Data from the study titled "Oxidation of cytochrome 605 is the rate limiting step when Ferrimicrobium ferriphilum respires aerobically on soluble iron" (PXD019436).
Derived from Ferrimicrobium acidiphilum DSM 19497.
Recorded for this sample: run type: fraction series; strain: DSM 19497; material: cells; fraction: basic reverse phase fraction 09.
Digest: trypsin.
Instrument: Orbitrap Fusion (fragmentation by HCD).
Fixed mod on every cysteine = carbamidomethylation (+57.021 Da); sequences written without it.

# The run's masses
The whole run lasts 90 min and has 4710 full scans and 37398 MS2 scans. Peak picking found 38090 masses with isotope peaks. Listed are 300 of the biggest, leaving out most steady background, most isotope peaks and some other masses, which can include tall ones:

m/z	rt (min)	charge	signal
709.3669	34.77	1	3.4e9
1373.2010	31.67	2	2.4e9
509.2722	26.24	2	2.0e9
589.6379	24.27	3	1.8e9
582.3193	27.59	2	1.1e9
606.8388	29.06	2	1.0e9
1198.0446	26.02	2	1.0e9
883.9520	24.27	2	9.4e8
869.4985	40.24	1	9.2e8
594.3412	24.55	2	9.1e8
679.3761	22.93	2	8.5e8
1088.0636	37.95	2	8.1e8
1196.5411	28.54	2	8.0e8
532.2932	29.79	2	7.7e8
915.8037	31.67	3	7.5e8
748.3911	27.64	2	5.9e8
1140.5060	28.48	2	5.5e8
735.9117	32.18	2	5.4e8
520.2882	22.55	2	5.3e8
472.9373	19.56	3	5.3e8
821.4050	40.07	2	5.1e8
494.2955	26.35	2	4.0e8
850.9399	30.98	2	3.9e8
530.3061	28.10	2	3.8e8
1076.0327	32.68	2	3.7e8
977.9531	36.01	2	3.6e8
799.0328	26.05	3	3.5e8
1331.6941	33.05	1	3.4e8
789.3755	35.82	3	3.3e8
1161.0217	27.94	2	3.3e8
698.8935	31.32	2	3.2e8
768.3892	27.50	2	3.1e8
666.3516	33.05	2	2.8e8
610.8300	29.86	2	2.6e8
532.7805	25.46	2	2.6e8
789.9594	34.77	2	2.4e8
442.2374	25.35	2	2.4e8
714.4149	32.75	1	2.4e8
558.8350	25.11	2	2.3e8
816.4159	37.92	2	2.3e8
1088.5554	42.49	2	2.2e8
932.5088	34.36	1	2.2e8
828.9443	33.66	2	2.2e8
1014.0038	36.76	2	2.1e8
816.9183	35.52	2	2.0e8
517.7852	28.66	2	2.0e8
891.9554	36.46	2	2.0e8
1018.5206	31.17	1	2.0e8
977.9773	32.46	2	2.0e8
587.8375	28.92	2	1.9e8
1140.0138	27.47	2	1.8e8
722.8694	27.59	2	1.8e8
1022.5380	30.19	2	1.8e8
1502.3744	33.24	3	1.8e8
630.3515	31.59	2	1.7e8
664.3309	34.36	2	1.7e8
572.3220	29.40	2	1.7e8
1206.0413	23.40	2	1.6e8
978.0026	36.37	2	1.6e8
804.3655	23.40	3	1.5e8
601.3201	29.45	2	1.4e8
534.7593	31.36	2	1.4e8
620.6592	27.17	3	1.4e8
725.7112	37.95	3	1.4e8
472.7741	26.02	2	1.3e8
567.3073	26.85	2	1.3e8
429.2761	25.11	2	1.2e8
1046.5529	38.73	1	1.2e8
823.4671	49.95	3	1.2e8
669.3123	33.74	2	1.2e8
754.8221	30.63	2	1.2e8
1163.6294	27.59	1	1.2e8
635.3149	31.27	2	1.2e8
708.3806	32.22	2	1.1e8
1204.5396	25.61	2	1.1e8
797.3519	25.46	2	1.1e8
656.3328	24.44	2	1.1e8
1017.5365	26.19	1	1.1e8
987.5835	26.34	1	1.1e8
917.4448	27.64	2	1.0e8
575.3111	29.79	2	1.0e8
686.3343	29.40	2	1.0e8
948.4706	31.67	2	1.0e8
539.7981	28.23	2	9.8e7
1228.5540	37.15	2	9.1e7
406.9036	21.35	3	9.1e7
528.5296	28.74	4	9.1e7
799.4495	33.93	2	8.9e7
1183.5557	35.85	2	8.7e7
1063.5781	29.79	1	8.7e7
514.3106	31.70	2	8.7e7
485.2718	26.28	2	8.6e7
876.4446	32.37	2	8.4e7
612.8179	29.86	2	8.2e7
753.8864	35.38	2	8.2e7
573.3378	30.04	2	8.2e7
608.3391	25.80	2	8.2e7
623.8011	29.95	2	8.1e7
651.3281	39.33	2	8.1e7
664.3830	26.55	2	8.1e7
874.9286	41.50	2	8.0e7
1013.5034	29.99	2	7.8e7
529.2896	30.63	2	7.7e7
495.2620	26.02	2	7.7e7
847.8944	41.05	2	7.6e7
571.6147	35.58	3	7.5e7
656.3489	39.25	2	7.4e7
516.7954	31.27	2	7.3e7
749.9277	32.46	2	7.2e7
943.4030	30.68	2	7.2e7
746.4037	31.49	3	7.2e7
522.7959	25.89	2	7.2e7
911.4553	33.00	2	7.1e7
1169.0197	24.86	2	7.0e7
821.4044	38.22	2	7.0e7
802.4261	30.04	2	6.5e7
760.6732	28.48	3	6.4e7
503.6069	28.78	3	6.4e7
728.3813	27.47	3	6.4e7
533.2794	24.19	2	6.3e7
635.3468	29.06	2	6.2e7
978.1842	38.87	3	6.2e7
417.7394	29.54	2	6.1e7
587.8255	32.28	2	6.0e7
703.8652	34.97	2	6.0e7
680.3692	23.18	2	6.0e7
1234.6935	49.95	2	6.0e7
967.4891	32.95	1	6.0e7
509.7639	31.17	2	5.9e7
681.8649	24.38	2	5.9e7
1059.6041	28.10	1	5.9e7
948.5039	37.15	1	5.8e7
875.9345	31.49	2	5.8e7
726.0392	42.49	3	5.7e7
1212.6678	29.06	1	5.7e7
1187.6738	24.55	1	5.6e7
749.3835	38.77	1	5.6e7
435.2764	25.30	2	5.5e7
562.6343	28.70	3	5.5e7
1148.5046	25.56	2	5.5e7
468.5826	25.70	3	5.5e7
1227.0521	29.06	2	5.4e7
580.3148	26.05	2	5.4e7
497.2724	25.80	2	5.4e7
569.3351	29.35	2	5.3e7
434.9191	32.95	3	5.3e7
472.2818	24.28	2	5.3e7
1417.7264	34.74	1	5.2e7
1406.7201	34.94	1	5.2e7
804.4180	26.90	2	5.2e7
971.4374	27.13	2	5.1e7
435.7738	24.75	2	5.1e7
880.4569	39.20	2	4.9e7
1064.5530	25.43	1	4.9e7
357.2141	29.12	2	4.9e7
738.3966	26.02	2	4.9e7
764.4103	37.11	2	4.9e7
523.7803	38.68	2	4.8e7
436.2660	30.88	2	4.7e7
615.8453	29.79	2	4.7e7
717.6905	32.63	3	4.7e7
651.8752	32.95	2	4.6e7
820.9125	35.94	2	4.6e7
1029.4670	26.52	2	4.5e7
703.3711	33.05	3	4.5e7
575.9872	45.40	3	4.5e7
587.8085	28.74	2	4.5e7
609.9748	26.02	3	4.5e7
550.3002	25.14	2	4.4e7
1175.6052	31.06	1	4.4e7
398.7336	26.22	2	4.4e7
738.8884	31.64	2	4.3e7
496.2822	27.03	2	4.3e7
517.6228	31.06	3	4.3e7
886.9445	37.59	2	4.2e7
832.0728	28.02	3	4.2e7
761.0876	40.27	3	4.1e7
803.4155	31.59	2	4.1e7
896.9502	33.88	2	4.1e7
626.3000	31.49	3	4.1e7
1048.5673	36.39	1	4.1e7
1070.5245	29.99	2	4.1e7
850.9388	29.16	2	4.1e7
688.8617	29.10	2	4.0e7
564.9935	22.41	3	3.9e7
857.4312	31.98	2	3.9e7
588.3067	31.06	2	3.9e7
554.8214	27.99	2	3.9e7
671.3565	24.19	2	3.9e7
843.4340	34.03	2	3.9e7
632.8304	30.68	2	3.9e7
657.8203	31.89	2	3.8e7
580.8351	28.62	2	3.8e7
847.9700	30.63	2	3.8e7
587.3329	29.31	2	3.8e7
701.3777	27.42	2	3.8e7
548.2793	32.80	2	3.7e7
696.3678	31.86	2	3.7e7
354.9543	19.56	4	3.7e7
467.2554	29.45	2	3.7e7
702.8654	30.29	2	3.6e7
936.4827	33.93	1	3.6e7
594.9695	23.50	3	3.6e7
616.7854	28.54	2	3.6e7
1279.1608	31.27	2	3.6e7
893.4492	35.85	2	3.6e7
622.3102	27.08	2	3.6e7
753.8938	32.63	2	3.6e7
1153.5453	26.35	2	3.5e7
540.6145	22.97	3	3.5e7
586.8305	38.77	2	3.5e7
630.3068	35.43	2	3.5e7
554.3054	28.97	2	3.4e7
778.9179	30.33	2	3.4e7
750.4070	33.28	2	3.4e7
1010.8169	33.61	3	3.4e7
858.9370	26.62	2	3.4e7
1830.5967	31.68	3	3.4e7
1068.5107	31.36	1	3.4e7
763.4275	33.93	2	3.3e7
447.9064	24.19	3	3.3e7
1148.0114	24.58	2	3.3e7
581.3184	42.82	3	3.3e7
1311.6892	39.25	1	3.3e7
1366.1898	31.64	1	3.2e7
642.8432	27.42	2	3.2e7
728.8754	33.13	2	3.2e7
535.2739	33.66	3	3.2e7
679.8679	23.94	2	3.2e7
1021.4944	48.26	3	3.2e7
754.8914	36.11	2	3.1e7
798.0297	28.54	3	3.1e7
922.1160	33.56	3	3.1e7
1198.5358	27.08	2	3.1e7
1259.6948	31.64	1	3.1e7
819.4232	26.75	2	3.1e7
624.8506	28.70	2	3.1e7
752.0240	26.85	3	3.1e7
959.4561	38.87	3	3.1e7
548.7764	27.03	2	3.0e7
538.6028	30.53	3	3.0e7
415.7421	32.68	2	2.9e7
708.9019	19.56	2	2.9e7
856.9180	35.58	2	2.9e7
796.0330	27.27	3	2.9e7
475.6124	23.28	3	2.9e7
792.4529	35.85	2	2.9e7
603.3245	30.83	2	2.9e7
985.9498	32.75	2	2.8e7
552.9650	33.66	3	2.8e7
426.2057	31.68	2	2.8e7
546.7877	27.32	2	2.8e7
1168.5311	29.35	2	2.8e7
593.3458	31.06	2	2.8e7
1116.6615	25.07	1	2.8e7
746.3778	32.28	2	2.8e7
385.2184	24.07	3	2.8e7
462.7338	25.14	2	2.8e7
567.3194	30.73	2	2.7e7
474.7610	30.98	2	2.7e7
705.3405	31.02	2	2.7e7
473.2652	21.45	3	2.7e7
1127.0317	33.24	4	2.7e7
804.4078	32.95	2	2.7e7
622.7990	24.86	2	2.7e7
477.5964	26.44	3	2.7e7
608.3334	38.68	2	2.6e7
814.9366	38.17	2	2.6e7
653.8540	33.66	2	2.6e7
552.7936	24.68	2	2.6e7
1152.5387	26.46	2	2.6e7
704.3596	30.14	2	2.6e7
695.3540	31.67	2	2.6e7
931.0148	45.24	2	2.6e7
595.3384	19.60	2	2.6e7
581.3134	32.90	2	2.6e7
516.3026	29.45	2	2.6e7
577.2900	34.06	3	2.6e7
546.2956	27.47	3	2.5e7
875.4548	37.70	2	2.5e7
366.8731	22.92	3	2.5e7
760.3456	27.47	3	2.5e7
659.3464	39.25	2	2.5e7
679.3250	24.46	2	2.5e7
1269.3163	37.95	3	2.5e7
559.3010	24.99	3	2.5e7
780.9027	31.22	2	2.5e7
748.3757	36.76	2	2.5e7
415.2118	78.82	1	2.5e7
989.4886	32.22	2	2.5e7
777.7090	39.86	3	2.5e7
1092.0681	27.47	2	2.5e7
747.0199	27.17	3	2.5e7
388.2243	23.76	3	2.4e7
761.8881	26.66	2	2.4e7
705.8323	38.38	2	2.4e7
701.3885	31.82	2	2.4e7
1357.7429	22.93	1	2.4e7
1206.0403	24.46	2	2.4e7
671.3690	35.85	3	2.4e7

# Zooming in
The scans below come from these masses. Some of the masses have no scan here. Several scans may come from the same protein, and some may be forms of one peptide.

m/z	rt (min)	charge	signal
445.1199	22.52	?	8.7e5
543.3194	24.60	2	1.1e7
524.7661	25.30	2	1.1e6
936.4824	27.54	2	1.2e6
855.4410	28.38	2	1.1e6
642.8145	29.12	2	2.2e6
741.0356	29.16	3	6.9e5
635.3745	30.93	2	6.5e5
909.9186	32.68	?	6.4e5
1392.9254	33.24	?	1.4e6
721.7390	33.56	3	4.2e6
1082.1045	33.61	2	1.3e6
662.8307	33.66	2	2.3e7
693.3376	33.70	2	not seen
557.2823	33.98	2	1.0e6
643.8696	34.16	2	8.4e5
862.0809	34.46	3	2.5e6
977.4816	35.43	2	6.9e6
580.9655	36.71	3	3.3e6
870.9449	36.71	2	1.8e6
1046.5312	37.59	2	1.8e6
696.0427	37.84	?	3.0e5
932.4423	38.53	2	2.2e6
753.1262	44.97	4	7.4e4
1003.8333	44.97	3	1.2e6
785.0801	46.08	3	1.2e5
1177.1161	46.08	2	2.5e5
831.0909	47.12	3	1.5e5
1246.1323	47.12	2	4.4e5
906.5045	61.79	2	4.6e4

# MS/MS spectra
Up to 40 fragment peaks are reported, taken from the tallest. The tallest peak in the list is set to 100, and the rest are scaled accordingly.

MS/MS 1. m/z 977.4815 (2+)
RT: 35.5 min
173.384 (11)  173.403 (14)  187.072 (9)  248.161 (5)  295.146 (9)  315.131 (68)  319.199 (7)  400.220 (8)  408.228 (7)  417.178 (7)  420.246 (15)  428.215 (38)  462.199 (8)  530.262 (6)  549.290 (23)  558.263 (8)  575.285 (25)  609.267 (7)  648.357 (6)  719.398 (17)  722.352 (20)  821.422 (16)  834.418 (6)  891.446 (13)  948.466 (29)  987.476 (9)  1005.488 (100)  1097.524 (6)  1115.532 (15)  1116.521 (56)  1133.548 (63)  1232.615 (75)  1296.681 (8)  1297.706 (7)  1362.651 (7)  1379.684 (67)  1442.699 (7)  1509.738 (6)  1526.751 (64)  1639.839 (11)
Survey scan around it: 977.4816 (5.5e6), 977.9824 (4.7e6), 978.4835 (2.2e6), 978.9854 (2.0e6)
Sequence: DAQIFFVQGGGDAVETATK - confident, 99%
Assignments:
m/z 248.161: y2
m/z 319.199: y3
m/z 420.246: y4
m/z 549.290: y5
m/z 648.357: y6
m/z 719.398: y7
m/z 834.418: y8
m/z 891.446: y9
m/z 948.466: y10
m/z 1005.488: y11
m/z 1133.548: y12
m/z 1232.615: y13
m/z 1379.684: y14
m/z 1526.751: y15
m/z 1639.839: y16
m/z 187.072: b2
m/z 315.131: b3
m/z 428.215: b4
m/z 575.285: b5
m/z 722.352: b6
m/z 821.422: b7
m/z 987.476: y11-H2O
m/z 1115.532: y12-H2O
m/z 1116.521: y12-NH3
m/z 1362.651: y14-NH3
m/z 1509.738: y15-NH3
m/z 558.263: b5-NH3
m/z 400.220: a4
m/z 295.146: internal FF
m/z 408.228: internal IFF

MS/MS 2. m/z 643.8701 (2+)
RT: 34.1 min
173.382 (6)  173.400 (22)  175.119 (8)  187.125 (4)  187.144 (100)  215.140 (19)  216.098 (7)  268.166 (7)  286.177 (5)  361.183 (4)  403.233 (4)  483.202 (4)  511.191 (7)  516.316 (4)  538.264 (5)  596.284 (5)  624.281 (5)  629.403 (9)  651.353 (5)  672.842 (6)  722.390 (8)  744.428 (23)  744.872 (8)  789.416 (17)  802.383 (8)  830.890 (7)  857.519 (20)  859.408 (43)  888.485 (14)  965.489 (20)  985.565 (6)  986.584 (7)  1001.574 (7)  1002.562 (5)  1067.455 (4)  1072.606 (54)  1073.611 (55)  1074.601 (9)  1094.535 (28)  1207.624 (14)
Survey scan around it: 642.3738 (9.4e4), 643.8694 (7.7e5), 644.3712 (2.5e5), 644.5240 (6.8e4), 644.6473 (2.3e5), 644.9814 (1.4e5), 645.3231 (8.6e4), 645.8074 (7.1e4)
Sequence: TISQIDILVER - confident, 99%
Assignments:
m/z 175.119: y1
m/z 403.233: y3
m/z 516.316: y4
m/z 629.403: y5
m/z 744.428: y6
m/z 857.519: y7
m/z 985.565: y8
m/z 1072.606: y9
m/z 215.140: b2
m/z 187.144: a2
m/z 216.098: internal SQ
m/z 1073.611: y9+i
Another precursor seems to contribute: ATILVSEVIADR, 2+, precursor 643.87. Ions: b3 286.177, y3 361.183, y7 789.416, y8 888.485, y9 1001.574

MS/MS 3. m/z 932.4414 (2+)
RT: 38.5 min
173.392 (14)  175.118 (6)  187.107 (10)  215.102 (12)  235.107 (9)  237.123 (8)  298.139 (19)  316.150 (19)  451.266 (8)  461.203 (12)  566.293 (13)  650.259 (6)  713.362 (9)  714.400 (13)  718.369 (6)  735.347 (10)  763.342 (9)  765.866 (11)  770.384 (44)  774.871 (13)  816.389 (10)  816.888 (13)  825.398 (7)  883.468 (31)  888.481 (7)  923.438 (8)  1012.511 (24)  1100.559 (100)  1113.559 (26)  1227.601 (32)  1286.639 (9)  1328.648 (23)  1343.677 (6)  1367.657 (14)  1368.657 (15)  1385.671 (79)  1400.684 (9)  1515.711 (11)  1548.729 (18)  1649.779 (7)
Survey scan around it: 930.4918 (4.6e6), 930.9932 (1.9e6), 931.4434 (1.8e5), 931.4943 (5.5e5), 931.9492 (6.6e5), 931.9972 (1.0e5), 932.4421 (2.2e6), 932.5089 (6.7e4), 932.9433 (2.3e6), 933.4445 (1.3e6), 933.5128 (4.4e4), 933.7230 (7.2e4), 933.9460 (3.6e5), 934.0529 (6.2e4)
Sequence: DVTYGTNTELGFDYLR - confident, 99%
Assignments:
m/z 175.118: y1
m/z 451.266: y3
m/z 566.293: y4
m/z 713.362: y5
m/z 770.384: y6
m/z 883.468: y7
m/z 1012.511: y8
m/z 1113.559: y9
m/z 1227.601: y10
m/z 1328.648: y11
m/z 1385.671: y12
m/z 1548.729: y13
m/z 774.871: y13²⁺
m/z 1649.779: y14
m/z 825.398: y14²⁺
m/z 215.102: b2
m/z 316.150: b3
m/z 1367.657: y12-H2O
m/z 765.866: y13-H2O²⁺
m/z 816.389: y14-H2O²⁺
m/z 816.888: y14-NH3²⁺
m/z 298.139: b3-H2O
m/z 461.203: b4-H2O
m/z 187.107: a2
m/z 923.438: precursor-H2O²⁺
m/z 1368.657: y12-H2O+i
Another precursor seems to contribute: AYIDGGWPDGLTVEVDR, 2+, precursor 931.95. Ions: b2 235.107, y6 718.369, b7 763.342, y8 888.481, y10 1100.559, y11 1286.639, y13 1400.684, y14 1515.711

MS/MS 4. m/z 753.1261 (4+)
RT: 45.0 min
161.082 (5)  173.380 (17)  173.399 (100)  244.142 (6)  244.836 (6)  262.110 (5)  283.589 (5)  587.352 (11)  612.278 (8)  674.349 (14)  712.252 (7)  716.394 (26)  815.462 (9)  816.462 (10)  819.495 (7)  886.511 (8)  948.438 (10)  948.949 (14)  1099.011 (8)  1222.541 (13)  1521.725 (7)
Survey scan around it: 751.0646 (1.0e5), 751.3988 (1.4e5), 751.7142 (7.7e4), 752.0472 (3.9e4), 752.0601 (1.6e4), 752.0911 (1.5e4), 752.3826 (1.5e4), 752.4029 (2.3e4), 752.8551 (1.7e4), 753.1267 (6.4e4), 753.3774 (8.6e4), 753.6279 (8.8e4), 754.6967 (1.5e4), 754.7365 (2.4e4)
Sequence: EGFGALVPDTYRVPYDDVEAVEAEIVR - tentative, 60%
Assignments:
m/z 587.352: y5
m/z 716.394: y6
m/z 815.462: y7
m/z 674.349: b7
m/z 948.438: b17²⁺

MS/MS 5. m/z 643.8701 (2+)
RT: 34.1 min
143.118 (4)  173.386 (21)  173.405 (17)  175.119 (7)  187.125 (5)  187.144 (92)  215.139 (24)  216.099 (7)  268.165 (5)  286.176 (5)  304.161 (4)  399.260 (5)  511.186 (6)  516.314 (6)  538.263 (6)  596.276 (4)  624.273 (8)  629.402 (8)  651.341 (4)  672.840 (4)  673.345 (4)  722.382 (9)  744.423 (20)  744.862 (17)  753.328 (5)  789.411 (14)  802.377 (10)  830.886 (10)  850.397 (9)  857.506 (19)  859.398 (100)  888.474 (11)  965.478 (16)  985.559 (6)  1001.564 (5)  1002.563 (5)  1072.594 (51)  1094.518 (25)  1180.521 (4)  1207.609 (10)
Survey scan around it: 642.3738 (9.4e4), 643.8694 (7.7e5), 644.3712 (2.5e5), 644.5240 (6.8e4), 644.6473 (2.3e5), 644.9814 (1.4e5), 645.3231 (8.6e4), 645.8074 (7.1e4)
The same precursor as scan 2 and at about the same time. Recurring here: scan 2's b2, y1, y4, y5, y6, y7, y8 and y9.
Sequence: TISQIDILVER - confident, 99%
Assignments:
m/z 175.119: y1
m/z 304.161: y2
m/z 516.314: y4
m/z 629.402: y5
m/z 744.423: y6
m/z 857.506: y7
m/z 985.559: y8
m/z 1072.594: y9
m/z 215.139: b2
m/z 187.144: a2
Another precursor seems to contribute: ATILVSEVIADR, 2+, precursor 643.87. Ions: b3 286.176, b4 399.260, y7 789.411, y8 888.474, y9 1001.564

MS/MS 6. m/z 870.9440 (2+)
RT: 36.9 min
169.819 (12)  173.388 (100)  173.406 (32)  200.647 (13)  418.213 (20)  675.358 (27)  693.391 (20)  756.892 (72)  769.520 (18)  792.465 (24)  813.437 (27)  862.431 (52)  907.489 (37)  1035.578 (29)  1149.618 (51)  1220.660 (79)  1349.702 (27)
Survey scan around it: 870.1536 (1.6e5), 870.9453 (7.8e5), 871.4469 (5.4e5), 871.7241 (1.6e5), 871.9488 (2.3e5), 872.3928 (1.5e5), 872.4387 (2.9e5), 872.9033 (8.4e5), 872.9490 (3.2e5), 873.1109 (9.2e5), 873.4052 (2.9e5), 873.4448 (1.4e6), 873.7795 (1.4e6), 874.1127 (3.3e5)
Sequence: DLYEANKDVYELLR - confident, 99%
Assignments:
m/z 693.391: y5
m/z 792.465: y6
m/z 907.489: y7
m/z 1035.578: y8
m/z 1149.618: y9
m/z 1220.660: y10
m/z 1349.702: y11
m/z 675.358: y11²⁺
m/z 756.892: y12²⁺
m/z 813.437: y13²⁺
m/z 862.431: precursor-NH3²⁺

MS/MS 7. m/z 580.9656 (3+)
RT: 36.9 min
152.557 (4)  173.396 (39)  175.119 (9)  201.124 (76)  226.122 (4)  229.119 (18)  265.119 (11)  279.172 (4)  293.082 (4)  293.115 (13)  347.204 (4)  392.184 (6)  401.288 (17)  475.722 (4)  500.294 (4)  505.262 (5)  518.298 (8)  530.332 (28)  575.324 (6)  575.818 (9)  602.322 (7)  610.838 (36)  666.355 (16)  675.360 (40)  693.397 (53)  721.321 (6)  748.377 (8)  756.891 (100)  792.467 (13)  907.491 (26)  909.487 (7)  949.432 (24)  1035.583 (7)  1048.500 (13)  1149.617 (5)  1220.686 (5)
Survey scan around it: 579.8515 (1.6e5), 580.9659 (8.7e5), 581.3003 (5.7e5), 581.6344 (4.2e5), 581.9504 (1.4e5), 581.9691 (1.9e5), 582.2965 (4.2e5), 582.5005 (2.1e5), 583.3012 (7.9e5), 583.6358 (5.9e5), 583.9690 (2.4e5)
The same neutral mass as scan 6, in a different charge state and at about the same time. Recurring here: scan 6's y5, y6, y7, y8, y9, y11²⁺ and y12²⁺.
Sequence: DLYEANKDVYELLR - confident, 99%
Assignments:
m/z 175.119: y1
m/z 401.288: y3
m/z 530.332: y4
m/z 693.397: y5
m/z 347.204: y5²⁺
m/z 792.467: y6
m/z 907.491: y7
m/z 1035.583: y8
m/z 518.298: y8²⁺
m/z 1149.617: y9
m/z 575.324: y9²⁺
m/z 610.838: y10²⁺
m/z 675.360: y11²⁺
m/z 756.891: y12²⁺
m/z 229.119: b2
m/z 392.184: b3
m/z 949.432: b8
m/z 1048.500: b9
m/z 602.322: y10-NH3²⁺
m/z 666.355: y11-H2O²⁺
m/z 748.377: y12-NH3²⁺
m/z 201.124: a2
m/z 265.119: internal YE-CO
m/z 293.115: internal YE

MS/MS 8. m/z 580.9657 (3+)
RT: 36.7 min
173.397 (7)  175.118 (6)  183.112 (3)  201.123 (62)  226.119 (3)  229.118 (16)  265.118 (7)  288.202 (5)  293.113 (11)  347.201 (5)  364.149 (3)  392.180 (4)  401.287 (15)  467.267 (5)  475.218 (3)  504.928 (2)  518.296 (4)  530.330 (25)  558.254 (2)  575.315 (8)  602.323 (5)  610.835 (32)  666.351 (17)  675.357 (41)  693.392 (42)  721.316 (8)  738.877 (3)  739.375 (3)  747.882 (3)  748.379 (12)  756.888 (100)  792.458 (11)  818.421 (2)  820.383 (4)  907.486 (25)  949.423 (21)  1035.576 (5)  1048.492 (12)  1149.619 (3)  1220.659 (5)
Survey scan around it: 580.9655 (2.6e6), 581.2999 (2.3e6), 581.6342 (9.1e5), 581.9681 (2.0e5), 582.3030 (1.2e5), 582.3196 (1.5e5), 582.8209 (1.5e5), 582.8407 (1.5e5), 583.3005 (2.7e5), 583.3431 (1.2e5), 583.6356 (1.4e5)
The same precursor as scan 7 and at about the same time. Recurring here: scan 7's y7, y8, y8²⁺, y9, y9²⁺, y10²⁺, y11²⁺ and y12²⁺.
Sequence: DLYEANKDVYELLR - confident, 99%
Assignments:
m/z 175.118: y1
m/z 288.202: y2
m/z 401.287: y3
m/z 530.330: y4
m/z 693.392: y5
m/z 347.201: y5²⁺
m/z 792.458: y6
m/z 907.486: y7
m/z 1035.576: y8
m/z 518.296: y8²⁺
m/z 1149.619: y9
m/z 575.315: y9²⁺
m/z 1220.659: y10
m/z 610.835: y10²⁺
m/z 675.357: y11²⁺
m/z 756.888: y12²⁺
m/z 504.928: y12³⁺
m/z 229.118: b2
m/z 392.180: b3
m/z 949.423: b8
m/z 475.218: b8²⁺
m/z 1048.492: b9
m/z 602.323: y10-NH3²⁺
m/z 666.351: y11-H2O²⁺
m/z 747.882: y12-H2O²⁺
m/z 748.379: y12-NH3²⁺
m/z 201.123: a2
m/z 265.118: internal YE-CO
m/z 293.113: internal YE
m/z 364.149: internal YEA

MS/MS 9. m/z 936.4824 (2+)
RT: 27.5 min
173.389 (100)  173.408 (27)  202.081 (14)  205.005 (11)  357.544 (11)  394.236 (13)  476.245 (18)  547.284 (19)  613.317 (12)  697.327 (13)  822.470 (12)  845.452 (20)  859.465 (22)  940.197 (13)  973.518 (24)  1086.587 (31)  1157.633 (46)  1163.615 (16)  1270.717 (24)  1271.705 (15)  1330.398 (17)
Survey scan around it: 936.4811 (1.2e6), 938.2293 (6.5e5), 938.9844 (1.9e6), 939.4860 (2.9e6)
Sequence: SNANSQLALQVAQASQNK - fairly confident, 90%
Assignments:
m/z 476.245: y4
m/z 547.284: y5
m/z 845.452: y8
m/z 973.518: y9
m/z 1086.587: y10
m/z 1157.633: y11
m/z 1270.717: y12
m/z 202.081: b2
m/z 697.327: b7-H2O

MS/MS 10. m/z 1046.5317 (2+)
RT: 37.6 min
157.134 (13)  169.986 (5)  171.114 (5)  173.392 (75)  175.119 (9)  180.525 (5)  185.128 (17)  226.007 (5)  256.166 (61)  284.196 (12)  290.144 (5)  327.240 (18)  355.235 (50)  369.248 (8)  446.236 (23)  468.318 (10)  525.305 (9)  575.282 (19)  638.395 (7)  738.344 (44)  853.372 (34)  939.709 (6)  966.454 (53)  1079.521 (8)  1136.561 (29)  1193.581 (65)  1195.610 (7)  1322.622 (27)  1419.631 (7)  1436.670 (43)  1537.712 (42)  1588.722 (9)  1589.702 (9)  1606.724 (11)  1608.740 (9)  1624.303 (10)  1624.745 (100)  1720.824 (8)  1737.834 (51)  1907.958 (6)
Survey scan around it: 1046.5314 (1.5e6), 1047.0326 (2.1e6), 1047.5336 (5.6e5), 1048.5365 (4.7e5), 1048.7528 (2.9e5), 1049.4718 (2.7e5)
Sequence: AIAVLSTNEGGILDYEGVDR - confident, 99%
Assignments:
m/z 175.119: y1
m/z 290.144: y2
m/z 446.236: y4
m/z 575.282: y5
m/z 738.344: y6
m/z 853.372: y7
m/z 966.454: y8
m/z 1136.561: y10
m/z 1193.581: y11
m/z 1322.622: y12
m/z 1436.670: y13
m/z 1537.712: y14
m/z 1624.745: y15
m/z 1737.834: y16
m/z 1907.958: y18
m/z 185.128: b2
m/z 256.166: b3
m/z 355.235: b4
m/z 468.318: b5
m/z 1419.631: y13-NH3
m/z 1606.724: y15-H2O
m/z 638.395: b7-H2O
m/z 157.134: a2
m/z 327.240: a4
m/z 171.114: internal AV
m/z 284.196: internal IAV

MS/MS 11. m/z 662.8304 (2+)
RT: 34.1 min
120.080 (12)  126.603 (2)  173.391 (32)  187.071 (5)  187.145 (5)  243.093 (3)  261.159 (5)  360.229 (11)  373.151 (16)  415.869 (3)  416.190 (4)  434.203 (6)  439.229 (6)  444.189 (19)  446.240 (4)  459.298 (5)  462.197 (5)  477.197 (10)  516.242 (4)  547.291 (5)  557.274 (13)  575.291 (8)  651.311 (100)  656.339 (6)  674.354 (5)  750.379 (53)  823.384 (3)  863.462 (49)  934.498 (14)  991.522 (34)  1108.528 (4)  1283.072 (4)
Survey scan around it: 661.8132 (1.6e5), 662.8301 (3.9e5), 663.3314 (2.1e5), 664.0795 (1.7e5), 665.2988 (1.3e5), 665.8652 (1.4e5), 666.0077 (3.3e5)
Sequence: EGFGALVPDTYR - confident, 99%
Assignments:
m/z 439.229: y3
m/z 651.311: y5
m/z 750.379: y6
m/z 863.462: y7
m/z 934.498: y8
m/z 991.522: y9
m/z 187.071: b2
m/z 462.197: b5
m/z 674.354: b7
m/z 373.151: b4-H2O
m/z 444.189: b5-H2O
m/z 557.274: b6-H2O
m/z 656.339: b7-H2O
m/z 434.203: a5
m/z 477.197: internal PDTY
m/z 120.080: imm. F

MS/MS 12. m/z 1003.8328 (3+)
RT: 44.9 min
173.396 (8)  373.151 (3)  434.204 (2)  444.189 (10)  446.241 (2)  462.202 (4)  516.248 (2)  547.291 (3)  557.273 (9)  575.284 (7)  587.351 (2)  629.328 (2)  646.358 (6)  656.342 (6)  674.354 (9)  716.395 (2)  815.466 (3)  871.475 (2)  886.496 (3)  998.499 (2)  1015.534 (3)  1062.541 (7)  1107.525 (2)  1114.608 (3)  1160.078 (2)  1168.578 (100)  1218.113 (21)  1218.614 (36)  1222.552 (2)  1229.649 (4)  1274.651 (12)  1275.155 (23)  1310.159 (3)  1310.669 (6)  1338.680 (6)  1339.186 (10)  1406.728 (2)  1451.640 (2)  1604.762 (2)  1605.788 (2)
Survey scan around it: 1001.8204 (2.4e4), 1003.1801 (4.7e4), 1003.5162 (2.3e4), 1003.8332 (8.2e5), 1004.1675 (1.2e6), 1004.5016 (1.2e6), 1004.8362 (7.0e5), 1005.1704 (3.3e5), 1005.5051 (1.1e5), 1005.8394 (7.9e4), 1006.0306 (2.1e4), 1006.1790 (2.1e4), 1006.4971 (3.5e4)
Sequence: EGFGALVPDTYRVPYDDVEAVEAEIVR - confident, 99%
Assignments:
m/z 587.351: y5
m/z 716.395: y6
m/z 815.466: y7
m/z 886.496: y8
m/z 1015.534: y9
m/z 1114.608: y10
m/z 1229.649: y11
m/z 1604.762: y14
m/z 1062.541: y18²⁺
m/z 1168.578: y20²⁺
m/z 1218.113: y21²⁺
m/z 1274.651: y22²⁺
m/z 1310.159: y23²⁺
m/z 1338.680: y24²⁺
m/z 462.202: b5
m/z 575.284: b6
m/z 674.354: b7
m/z 998.499: y9-NH3
m/z 1160.078: y20-NH3²⁺
m/z 373.151: b4-H2O
m/z 444.189: b5-H2O
m/z 557.273: b6-H2O
m/z 656.342: b7-H2O
m/z 434.204: a5
m/z 547.291: a6
m/z 646.358: a7
m/z 1218.614: y21²⁺+i
m/z 1275.155: y22²⁺+i
m/z 1310.669: y23²⁺+i
m/z 1339.186: y24²⁺+i

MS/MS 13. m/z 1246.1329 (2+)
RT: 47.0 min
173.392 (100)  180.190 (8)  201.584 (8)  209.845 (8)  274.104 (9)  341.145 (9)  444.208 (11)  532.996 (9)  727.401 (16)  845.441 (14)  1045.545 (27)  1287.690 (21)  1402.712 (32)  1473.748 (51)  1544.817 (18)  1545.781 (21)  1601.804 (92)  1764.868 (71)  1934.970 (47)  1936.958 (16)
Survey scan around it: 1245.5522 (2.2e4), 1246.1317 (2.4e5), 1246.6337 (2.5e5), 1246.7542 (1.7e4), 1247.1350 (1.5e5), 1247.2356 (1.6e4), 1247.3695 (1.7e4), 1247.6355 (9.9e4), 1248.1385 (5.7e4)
Sequence: ASADVLGLYGAADELSLEEVEALR - fairly confident, 90%
Assignments:
m/z 845.441: y7
m/z 1045.545: y9
m/z 1287.690: y11
m/z 1402.712: y12
m/z 1473.748: y13
m/z 1601.804: y15
m/z 1764.868: y16
m/z 1934.970: y18
m/z 444.208: b5
m/z 727.401: b8
m/z 274.104: internal SAD

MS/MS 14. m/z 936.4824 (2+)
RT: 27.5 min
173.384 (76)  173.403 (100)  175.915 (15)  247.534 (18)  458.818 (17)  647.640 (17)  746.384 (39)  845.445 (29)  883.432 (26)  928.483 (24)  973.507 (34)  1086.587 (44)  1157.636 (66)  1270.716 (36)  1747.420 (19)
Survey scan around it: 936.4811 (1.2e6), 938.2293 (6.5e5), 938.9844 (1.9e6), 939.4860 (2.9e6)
Same precursor as scan 9 and at about the same time. Recurring here: that scan's y8, y9, y10, y11 and y12.
Sequence: SNANSQLALQVAQASQNK - fairly confident, 90%
Assignments:
m/z 746.384: y7
m/z 845.445: y8
m/z 973.507: y9
m/z 1086.587: y10
m/z 1157.636: y11
m/z 1270.716: y12

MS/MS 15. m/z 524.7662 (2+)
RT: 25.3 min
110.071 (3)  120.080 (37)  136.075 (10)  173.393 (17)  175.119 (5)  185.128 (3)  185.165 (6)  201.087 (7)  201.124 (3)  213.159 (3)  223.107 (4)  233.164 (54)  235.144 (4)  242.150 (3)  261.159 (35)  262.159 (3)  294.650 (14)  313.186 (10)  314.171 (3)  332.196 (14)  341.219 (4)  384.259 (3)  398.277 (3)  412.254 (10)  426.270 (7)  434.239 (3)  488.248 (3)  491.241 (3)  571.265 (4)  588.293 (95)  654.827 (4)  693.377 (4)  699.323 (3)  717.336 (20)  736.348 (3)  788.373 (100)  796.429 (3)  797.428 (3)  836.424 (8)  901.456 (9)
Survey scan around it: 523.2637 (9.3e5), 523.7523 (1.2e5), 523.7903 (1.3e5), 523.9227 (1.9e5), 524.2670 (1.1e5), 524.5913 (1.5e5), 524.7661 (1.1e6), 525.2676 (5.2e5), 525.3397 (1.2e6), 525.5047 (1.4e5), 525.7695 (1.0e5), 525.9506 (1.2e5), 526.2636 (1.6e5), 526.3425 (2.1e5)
Sequence: FLAEPGQMR - confident, 99%
Assignments:
m/z 175.119: y1
m/z 491.241: y4
m/z 588.293: y5
m/z 294.650: y5²⁺
m/z 717.336: y6
m/z 788.373: y7
m/z 901.456: y8
m/z 261.159: b2
m/z 332.196: b3
m/z 571.265: y5-NH3
m/z 699.323: y6-H2O
m/z 233.164: a2
m/z 185.128: internal LA
m/z 201.087: internal AE
m/z 314.171: internal LAE
m/z 120.080: imm. F

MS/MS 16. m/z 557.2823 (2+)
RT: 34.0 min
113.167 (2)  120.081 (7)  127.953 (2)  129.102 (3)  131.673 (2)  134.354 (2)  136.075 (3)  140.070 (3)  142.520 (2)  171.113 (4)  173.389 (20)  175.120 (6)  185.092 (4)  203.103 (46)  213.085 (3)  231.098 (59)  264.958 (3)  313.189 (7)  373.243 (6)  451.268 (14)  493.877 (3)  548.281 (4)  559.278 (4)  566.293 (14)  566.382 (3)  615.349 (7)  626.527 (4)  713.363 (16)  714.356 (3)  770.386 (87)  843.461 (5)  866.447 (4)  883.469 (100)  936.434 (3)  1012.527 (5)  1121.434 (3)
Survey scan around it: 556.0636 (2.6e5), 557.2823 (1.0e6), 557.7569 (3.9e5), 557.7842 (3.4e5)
Compared with scan 3, this peptide measures about 750.32 Da lighter. Recurring here: scan 3's y1, y3, y4, y5, y6, y7 and y8.
Sequence: TELGFDYLR - confident, 99%
Assignments:
m/z 175.120: y1
m/z 451.268: y3
m/z 566.293: y4
m/z 713.363: y5
m/z 770.386: y6
m/z 883.469: y7
m/z 1012.527: y8
m/z 231.098: b2
m/z 548.281: b5
m/z 866.447: y7-NH3
m/z 213.085: b2-H2O
m/z 203.103: a2
m/z 171.113: internal LG
m/z 120.081: imm. F
m/z 136.075: imm. Y

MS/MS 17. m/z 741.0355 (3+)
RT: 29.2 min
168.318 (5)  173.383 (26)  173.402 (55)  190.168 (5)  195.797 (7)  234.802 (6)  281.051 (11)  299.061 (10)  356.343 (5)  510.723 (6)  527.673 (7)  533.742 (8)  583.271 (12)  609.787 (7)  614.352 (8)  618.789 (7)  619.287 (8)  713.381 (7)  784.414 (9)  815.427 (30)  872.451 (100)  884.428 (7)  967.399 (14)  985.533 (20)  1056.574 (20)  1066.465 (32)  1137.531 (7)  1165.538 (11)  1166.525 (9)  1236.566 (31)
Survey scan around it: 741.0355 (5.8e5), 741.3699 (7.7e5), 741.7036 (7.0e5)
Sequence: FRETACDSVVAIGGGSPIDAAK - fairly confident, 90%
Assignments:
m/z 614.352: y6
m/z 815.427: y9
m/z 872.451: y10
m/z 985.533: y11
m/z 1056.574: y12
m/z 967.399: b8
m/z 1066.465: b9
m/z 533.742: b9²⁺
m/z 1165.538: b10
m/z 583.271: b10²⁺
m/z 1236.566: b11
m/z 618.789: b11²⁺
m/z 609.787: b11-H2O²⁺
m/z 619.287: b11²⁺+i

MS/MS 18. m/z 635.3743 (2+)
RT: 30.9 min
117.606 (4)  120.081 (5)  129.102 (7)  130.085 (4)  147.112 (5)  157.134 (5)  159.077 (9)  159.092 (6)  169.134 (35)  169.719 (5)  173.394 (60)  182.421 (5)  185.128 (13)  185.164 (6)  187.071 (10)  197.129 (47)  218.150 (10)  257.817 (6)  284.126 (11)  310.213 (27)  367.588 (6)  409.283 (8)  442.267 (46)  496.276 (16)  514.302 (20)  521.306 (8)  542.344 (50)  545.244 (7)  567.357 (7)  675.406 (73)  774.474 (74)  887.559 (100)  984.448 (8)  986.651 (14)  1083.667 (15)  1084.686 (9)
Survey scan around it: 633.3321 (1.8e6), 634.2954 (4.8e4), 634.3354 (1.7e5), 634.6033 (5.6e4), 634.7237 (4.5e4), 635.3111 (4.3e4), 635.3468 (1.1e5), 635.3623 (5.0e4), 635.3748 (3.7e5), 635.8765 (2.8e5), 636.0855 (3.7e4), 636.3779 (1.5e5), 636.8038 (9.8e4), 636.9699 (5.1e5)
Sequence: GQ[Deamidated]PVLVGTISVAK - confident, 98%
Assignments:
m/z 147.112: y1
m/z 218.150: y2
m/z 675.406: y7
m/z 774.474: y8
m/z 887.559: y9
m/z 1083.667: y11
m/z 542.344: y11²⁺
m/z 187.071: b2
m/z 284.126: b3
m/z 496.276: b5
m/z 129.102: y1-H2O
m/z 130.085: y1-NH3
m/z 159.077: a2
m/z 169.134: internal PV-CO
m/z 197.129: internal PV
m/z 310.213: internal PVL
m/z 409.283: internal PVLV

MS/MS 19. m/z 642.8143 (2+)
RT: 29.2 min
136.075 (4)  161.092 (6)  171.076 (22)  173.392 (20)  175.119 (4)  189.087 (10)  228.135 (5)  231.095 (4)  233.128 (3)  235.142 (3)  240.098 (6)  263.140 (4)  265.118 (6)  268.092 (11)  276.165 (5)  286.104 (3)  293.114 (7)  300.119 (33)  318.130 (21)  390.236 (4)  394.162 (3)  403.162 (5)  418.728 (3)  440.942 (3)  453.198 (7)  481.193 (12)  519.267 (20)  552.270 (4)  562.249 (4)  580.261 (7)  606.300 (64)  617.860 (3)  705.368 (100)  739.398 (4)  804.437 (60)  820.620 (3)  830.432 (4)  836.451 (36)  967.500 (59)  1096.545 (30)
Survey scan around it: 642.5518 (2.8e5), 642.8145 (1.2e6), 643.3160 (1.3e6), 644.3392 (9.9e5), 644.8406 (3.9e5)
Sequence: STEYVVSGWTR - confident, 99%
Assignments:
m/z 175.119: y1
m/z 276.165: y2
m/z 519.267: y4
m/z 606.300: y5
m/z 705.368: y6
m/z 804.437: y7
m/z 967.500: y8
m/z 1096.545: y9
m/z 189.087: b2
m/z 318.130: b3
m/z 481.193: b4
m/z 580.261: b5
m/z 171.076: b2-H2O
m/z 300.119: b3-H2O
m/z 562.249: b5-H2O
m/z 161.092: a2
m/z 453.198: a4
m/z 552.270: a5
m/z 235.142: internal YV-CO
m/z 263.140: internal YV
m/z 265.118: internal EY-CO
m/z 293.114: internal EY
m/z 394.162: internal TEY
m/z 136.075: imm. Y

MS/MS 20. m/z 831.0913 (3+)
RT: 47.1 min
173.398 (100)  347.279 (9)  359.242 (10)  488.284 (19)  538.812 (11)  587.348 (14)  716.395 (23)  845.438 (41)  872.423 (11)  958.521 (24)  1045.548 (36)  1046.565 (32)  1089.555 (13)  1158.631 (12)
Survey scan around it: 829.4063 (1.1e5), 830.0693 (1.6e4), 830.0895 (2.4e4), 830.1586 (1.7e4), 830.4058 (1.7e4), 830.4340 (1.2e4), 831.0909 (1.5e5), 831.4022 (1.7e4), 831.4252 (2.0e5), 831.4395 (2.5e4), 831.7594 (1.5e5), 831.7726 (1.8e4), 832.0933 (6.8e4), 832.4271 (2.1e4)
Sequence: ASADVLGLYGAADELSLEEVEALR - fairly confident, 90%
Assignments:
m/z 359.242: y3
m/z 488.284: y4
m/z 587.348: y5
m/z 716.395: y6
m/z 845.438: y7
m/z 958.521: y8
m/z 1045.548: y9
m/z 1158.631: y10
m/z 1089.555: b12

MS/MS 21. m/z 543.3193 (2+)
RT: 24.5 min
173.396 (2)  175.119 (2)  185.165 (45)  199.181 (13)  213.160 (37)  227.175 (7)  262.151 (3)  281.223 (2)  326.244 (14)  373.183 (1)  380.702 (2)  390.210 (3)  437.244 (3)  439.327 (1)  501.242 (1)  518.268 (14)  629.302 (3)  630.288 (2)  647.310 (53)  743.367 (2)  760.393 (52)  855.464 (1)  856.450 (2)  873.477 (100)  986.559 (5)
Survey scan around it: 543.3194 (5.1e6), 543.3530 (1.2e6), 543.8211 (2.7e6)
Sequence: VILIEQQSR - confident, 99%
Assignments:
m/z 175.119: y1
m/z 262.151: y2
m/z 390.210: y3
m/z 518.268: y4
m/z 647.310: y5
m/z 760.393: y6
m/z 380.702: y6²⁺
m/z 873.477: y7
m/z 437.244: y7²⁺
m/z 986.559: y8
m/z 213.160: b2
m/z 326.244: b3
m/z 439.327: b4
m/z 373.183: y3-NH3
m/z 501.242: y4-NH3
m/z 629.302: y5-H2O
m/z 630.288: y5-NH3
m/z 743.367: y6-NH3
m/z 855.464: y7-H2O
m/z 856.450: y7-NH3
m/z 185.165: a2
m/z 199.181: internal IL-CO
m/z 227.175: internal IL

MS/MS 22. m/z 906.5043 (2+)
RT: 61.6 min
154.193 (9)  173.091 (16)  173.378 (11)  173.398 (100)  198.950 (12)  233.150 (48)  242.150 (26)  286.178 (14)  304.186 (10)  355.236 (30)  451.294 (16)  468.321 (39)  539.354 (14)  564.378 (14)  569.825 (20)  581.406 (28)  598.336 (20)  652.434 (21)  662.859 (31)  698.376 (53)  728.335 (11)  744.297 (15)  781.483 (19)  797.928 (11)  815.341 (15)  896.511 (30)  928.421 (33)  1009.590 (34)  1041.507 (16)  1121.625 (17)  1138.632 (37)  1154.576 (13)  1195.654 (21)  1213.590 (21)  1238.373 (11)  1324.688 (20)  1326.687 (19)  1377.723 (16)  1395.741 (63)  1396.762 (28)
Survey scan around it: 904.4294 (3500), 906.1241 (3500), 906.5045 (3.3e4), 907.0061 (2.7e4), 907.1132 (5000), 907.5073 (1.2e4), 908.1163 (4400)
Sequence: no confident match

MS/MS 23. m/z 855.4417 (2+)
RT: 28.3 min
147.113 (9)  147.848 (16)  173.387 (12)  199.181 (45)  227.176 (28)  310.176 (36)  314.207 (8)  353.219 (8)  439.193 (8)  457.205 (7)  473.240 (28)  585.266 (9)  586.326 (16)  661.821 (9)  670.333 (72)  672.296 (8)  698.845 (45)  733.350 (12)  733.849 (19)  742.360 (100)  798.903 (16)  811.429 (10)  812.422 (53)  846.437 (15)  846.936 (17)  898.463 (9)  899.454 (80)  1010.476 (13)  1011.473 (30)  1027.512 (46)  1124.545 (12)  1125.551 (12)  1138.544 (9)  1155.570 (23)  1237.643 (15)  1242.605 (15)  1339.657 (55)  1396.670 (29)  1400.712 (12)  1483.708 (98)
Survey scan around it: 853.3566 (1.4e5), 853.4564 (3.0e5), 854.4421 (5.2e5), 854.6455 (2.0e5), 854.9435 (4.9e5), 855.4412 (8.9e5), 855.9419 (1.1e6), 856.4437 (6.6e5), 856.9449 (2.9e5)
Sequence: IISGPSQQSPELYYK - confident, 99%
Assignments:
m/z 147.113: y1
m/z 310.176: y2
m/z 473.240: y3
m/z 586.326: y4
m/z 812.422: y6
m/z 899.454: y7
m/z 1027.512: y8
m/z 1155.570: y9
m/z 1242.605: y10
m/z 1339.657: y11
m/z 670.333: y11²⁺
m/z 1396.670: y12
m/z 698.845: y12²⁺
m/z 1483.708: y13
m/z 742.360: y13²⁺
m/z 798.903: y14²⁺
m/z 227.176: b2
m/z 314.207: b3
m/z 811.429: b8
m/z 898.463: b9
m/z 1237.643: b12
m/z 1400.712: b13
m/z 1010.476: y8-NH3
m/z 1138.544: y9-NH3
m/z 661.821: y11-NH3²⁺
m/z 733.350: y13-H2O²⁺
m/z 733.849: y13-NH3²⁺
m/z 353.219: b4-H2O
m/z 199.181: a2
m/z 846.437: precursor-H2O²⁺
m/z 846.936: precursor-NH3²⁺

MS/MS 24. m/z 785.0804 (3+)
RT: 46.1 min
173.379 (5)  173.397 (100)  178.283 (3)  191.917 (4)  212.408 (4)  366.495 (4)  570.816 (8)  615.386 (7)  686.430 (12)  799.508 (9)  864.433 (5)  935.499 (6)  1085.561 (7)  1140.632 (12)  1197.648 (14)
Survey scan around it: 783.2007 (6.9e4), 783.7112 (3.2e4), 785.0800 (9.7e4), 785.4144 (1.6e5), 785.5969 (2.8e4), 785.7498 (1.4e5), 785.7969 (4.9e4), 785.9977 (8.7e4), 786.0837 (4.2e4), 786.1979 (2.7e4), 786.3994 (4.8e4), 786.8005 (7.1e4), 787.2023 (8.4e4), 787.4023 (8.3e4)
Sequence: GATILAVATDGDAGPDELADIVLR - fairly confident, 90%
Assignments:
m/z 615.386: y5
m/z 686.430: y6
m/z 799.508: y7
m/z 1140.632: y10
m/z 570.816: y10²⁺
m/z 1197.648: y11
m/z 864.433: y17²⁺
m/z 1085.561: b12

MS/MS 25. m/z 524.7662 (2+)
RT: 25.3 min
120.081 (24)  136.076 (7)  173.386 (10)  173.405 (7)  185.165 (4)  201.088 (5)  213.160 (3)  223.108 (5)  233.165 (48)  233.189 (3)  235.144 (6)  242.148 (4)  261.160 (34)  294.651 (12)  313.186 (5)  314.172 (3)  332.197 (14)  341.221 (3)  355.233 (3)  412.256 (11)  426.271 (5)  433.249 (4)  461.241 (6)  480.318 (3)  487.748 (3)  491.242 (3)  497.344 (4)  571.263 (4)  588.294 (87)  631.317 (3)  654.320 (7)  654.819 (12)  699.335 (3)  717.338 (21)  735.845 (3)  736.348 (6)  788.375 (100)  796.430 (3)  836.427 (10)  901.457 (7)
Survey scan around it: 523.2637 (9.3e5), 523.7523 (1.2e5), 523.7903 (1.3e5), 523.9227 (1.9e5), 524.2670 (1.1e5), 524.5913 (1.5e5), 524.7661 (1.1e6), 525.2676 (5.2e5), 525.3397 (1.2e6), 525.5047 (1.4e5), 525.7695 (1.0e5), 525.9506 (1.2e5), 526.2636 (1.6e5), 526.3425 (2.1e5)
The same precursor as scan 15 and at about the same time. Shared peaks include that scan's b2, b3, y4, y5, y5²⁺, y6, y7 and y8.
Sequence: FLAEPGQMR - confident, 99%
Assignments:
m/z 491.242: y4
m/z 588.294: y5
m/z 294.651: y5²⁺
m/z 717.338: y6
m/z 788.375: y7
m/z 901.457: y8
m/z 261.160: b2
m/z 332.197: b3
m/z 461.241: b4
m/z 571.263: y5-NH3
m/z 233.165: a2
m/z 433.249: a4
m/z 201.088: internal AE
m/z 314.172: internal LAE
m/z 120.081: imm. F

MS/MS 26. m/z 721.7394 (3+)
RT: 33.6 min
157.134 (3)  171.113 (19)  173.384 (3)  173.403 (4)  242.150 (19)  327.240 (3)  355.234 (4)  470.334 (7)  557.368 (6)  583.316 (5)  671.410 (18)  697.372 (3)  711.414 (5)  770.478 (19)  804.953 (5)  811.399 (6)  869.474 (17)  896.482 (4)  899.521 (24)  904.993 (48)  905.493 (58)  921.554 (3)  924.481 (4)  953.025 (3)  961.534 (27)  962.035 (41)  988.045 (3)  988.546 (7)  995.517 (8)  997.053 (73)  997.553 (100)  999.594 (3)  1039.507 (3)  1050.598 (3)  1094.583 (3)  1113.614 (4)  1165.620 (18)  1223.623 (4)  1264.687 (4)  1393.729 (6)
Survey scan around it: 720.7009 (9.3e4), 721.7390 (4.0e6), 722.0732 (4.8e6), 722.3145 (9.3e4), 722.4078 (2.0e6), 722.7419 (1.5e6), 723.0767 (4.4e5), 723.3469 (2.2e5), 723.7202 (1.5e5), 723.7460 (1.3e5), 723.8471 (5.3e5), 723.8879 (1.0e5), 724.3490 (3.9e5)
Sequence: AVALAERPIEDVEVNSPLIK - confident, 99%
Assignments:
m/z 470.334: y4
m/z 557.368: y5
m/z 671.410: y6
m/z 770.478: y7
m/z 899.521: y8
m/z 1113.614: y10
m/z 804.953: y14²⁺
m/z 869.474: y15²⁺
m/z 904.993: y16²⁺
m/z 961.534: y17²⁺
m/z 997.053: y18²⁺
m/z 171.113: b2
m/z 242.150: b3
m/z 355.234: b4
m/z 711.414: b7
m/z 921.554: b9
m/z 1050.598: b10
m/z 1165.620: b11
m/z 583.316: b11²⁺
m/z 1264.687: b12
m/z 1393.729: b13
m/z 697.372: b13²⁺
m/z 896.482: y16-NH3²⁺
m/z 953.025: y17-NH3²⁺
m/z 988.045: y18-H2O²⁺
m/z 988.546: y18-NH3²⁺
m/z 327.240: a4
m/z 905.493: y16²⁺+i
m/z 962.035: y17²⁺+i
m/z 997.553: y18²⁺+i

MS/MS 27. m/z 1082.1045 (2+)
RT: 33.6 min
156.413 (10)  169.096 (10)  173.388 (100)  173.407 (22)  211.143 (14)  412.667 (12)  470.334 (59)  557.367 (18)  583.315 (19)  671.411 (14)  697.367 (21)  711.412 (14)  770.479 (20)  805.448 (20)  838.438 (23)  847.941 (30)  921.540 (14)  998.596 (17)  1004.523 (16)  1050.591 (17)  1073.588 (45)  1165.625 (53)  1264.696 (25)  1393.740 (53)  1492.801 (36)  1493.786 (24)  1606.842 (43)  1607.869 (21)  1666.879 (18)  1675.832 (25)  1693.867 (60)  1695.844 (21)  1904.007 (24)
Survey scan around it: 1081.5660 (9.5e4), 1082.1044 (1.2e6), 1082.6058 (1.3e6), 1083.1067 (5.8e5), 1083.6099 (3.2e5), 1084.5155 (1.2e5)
Same neutral mass as scan 26, at another charge and at about the same time. The peaks in common include that scan's b11²⁺, b12, b13, b13²⁺, y4, y5, y6 and y7.
Sequence: AVALAERPIEDVEVNSPLIK - confident, 99%
Assignments:
m/z 470.334: y4
m/z 557.367: y5
m/z 671.411: y6
m/z 770.479: y7
m/z 998.596: y9
m/z 711.412: b7
m/z 921.540: b9
m/z 1050.591: b10
m/z 1165.625: b11
m/z 583.315: b11²⁺
m/z 1264.696: b12
m/z 1393.740: b13
m/z 697.367: b13²⁺
m/z 1492.801: b14
m/z 1606.842: b15
m/z 1693.867: b16
m/z 1904.007: b18
m/z 1675.832: b16-H2O
m/z 838.438: b16-H2O²⁺
m/z 1073.588: precursor-NH3²⁺
m/z 211.143: internal PI

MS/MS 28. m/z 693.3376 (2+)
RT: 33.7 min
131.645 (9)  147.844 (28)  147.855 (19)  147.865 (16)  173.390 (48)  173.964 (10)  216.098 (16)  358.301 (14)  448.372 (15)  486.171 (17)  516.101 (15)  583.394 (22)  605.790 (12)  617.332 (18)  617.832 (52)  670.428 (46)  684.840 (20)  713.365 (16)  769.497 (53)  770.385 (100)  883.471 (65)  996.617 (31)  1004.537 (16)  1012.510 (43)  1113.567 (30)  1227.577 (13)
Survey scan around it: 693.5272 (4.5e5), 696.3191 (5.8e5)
Against scan 16, this peptide measures about 272.11 Da heavier. The peaks in common include that scan's y5, y6, y7 and y8.
Sequence: GTNTELGFDYLR - confident, 99%
Assignments:
m/z 713.365: y5
m/z 770.385: y6
m/z 883.471: y7
m/z 1012.510: y8
m/z 1113.567: y9
m/z 605.790: y10-NH3²⁺

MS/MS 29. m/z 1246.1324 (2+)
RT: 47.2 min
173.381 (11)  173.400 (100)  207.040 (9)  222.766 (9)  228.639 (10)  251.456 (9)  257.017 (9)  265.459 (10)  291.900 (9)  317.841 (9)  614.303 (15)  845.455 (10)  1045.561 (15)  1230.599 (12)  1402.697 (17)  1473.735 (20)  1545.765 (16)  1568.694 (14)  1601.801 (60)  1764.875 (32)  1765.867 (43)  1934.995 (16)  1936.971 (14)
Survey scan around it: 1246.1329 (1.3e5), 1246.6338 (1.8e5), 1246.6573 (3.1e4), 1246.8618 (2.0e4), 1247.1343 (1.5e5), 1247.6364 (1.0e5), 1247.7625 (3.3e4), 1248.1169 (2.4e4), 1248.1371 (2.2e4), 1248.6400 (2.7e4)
Same precursor as scan 13 and at about the same time. Recurring here: that scan's y9, y12, y13, y15, y16 and y18.
Sequence: ASADVLGLYGAADELSLEEVEALR - fairly confident, 90%
Assignments:
m/z 1045.561: y9
m/z 1402.697: y12
m/z 1473.735: y13
m/z 1601.801: y15
m/z 1764.875: y16
m/z 1934.995: y18
m/z 614.303: b7
m/z 1765.867: y16+i

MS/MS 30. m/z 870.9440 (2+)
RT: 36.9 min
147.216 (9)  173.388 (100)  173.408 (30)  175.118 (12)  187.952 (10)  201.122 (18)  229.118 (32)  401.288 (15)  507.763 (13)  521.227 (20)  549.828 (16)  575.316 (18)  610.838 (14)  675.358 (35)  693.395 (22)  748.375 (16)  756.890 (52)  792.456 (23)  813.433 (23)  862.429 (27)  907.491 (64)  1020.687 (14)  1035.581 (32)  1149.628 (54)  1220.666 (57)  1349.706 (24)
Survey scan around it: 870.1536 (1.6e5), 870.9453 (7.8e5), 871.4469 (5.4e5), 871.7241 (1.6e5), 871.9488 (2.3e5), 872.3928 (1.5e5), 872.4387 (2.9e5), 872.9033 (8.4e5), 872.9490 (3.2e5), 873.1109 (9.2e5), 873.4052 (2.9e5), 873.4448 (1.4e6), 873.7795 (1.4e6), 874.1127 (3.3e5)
Same precursor as scan 6 and at about the same time. Shared peaks include that scan's y7, y8, y9, y10, y11, y11²⁺, y12²⁺ and y13²⁺.
Sequence: DLYEANKDVYELLR - confident, 99%
Assignments:
m/z 175.118: y1
m/z 401.288: y3
m/z 693.395: y5
m/z 792.456: y6
m/z 907.491: y7
m/z 1035.581: y8
m/z 1149.628: y9
m/z 575.316: y9²⁺
m/z 1220.666: y10
m/z 610.838: y10²⁺
m/z 1349.706: y11
m/z 675.358: y11²⁺
m/z 756.890: y12²⁺
m/z 813.433: y13²⁺
m/z 229.118: b2
m/z 521.227: b4
m/z 748.375: y12-NH3²⁺
m/z 201.122: a2
m/z 862.429: precursor-NH3²⁺

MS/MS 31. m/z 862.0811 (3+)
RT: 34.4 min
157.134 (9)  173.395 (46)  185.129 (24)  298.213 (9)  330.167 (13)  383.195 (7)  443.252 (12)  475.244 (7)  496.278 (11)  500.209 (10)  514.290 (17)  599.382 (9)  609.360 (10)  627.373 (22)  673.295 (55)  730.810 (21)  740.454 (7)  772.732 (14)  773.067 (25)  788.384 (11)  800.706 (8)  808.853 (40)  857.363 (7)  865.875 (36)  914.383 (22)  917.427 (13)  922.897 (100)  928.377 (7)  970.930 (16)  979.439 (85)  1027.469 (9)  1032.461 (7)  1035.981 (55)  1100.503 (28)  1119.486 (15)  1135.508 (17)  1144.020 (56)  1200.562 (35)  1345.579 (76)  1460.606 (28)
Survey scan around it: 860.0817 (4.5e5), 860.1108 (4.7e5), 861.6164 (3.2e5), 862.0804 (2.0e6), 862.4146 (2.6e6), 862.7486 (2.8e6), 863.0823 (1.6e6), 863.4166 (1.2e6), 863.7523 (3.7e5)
Sequence: LALSELINNGVDPESDEGQQHYR - confident, 99%
Assignments:
m/z 475.244: y3
m/z 788.384: y6
m/z 917.427: y7
m/z 1032.461: y8
m/z 1119.486: y9
m/z 1345.579: y11
m/z 673.295: y11²⁺
m/z 1460.606: y12
m/z 730.810: y12²⁺
m/z 808.853: y14²⁺
m/z 865.875: y15²⁺
m/z 922.897: y16²⁺
m/z 979.439: y17²⁺
m/z 1035.981: y18²⁺
m/z 1100.503: y19²⁺
m/z 1144.020: y20²⁺
m/z 1200.562: y21²⁺
m/z 800.706: y21³⁺
m/z 185.129: b2
m/z 298.213: b3
m/z 514.290: b5
m/z 627.373: b6
m/z 740.454: b7
m/z 857.363: y15-NH3²⁺
m/z 914.383: y16-NH3²⁺
m/z 970.930: y17-NH3²⁺
m/z 1027.469: y18-NH3²⁺
m/z 1135.508: y20-NH3²⁺
m/z 496.278: b5-H2O
m/z 609.360: b6-H2O
m/z 157.134: a2
m/z 599.382: a6
m/z 330.167: internal LSE
m/z 443.252: internal LSEL

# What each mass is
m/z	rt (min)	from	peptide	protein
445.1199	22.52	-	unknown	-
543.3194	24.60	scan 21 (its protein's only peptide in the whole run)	VILIEQQSR	NADH:ubiquinone reductase (non-electrogenic) (A0A0D8FW41) (rests on one peptide)
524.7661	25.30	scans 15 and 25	FLAEPGQMR	hsdR
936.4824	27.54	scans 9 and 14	SNANSQLALQVAQASQNK	Cna protein B-type domain protein (A0A0D8FTC9)
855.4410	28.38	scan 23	IISGPSQQSPELYYK	secA
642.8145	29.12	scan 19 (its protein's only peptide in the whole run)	STEYVVSGWTR	Uncharacterized protein (A0A0D8FY82) (rests on one peptide)
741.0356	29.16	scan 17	FRETACDSVVAIGGGSPIDAAK	dhaT
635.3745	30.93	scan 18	GQ[Deamidated]PVLVGTISVAK	secA
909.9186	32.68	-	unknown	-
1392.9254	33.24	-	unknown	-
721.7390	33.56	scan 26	AVALAERPIEDVEVNSPLIK	secA
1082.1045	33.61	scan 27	AVALAERPIEDVEVNSPLIK	secA
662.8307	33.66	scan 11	EGFGALVPDTYR	bioK2
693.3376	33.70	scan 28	GTNTELGFDYLR	secA
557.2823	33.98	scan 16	TELGFDYLR	secA
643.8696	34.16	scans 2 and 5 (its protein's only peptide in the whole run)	TISQIDILVER	Putative FAD-linked oxidoreductase (A0A0D8FUV2) (rests on one peptide)
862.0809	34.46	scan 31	LALSELINNGVDPESDEGQQHYR	secA
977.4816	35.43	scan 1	DAQIFFVQGGGDAVETATK	bioK2
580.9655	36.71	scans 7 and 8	DLYEANKDVYELLR	hsdR
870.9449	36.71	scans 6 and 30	DLYEANKDVYELLR	hsdR
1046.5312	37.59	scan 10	AIAVLSTNEGGILDYEGVDR	dhaT
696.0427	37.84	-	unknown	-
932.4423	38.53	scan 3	DVTYGTNTELGFDYLR	secA
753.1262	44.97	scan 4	EGFGALVPDTYRVPYDDVEAVEAEIVR (uncertain)	bioK2, if the peptide is right
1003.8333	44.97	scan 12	EGFGALVPDTYRVPYDDVEAVEAEIVR	bioK2
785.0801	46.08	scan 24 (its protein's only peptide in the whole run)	GATILAVATDGDAGPDELADIVLR	glmS (rests on one peptide)
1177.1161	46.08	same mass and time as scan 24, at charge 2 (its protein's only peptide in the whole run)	GATILAVATDGDAGPDELADIVLR	glmS (rests on one peptide)
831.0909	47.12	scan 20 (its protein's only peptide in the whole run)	ASADVLGLYGAADELSLEEVEALR	Uncharacterized protein (A0A0D8FWQ9) (rests on one peptide)
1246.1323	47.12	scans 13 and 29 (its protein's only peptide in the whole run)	ASADVLGLYGAADELSLEEVEALR	Uncharacterized protein (A0A0D8FWQ9) (rests on one peptide)
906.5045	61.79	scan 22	unknown	-

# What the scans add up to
- Scans 1, 11 and 12: 3 peptides of L-lysine--8-amino-7-oxononanoate transaminase (bioK2, A0A0D8FS89). These scans cover residues 96-114 and 156-182 of its 419 residues. Scan 4 may belong here too.
- Scans 3, 16, 18, 23, 26, 27, 28 and 31: 7 peptides of Protein translocase subunit SecA (secA, A0A0D8FVV7). These scans cover residues 172-187, 223-237, 430-442, 503-525 and 867-886 of its 912 residues.
- Scans 6, 7, 8, 15, 25 and 30: 2 peptides of Type I restriction enzyme endonuclease subunit (hsdR, A0A0D8FU28). These scans cover residues 77-90 and 620-628 of its 1028 residues.
- Scans 10 and 17: 2 peptides of 1,3-propanediol dehydrogenase (dhaT, A0A0D8FV32). These scans cover residues 111-152 of its 410 residues.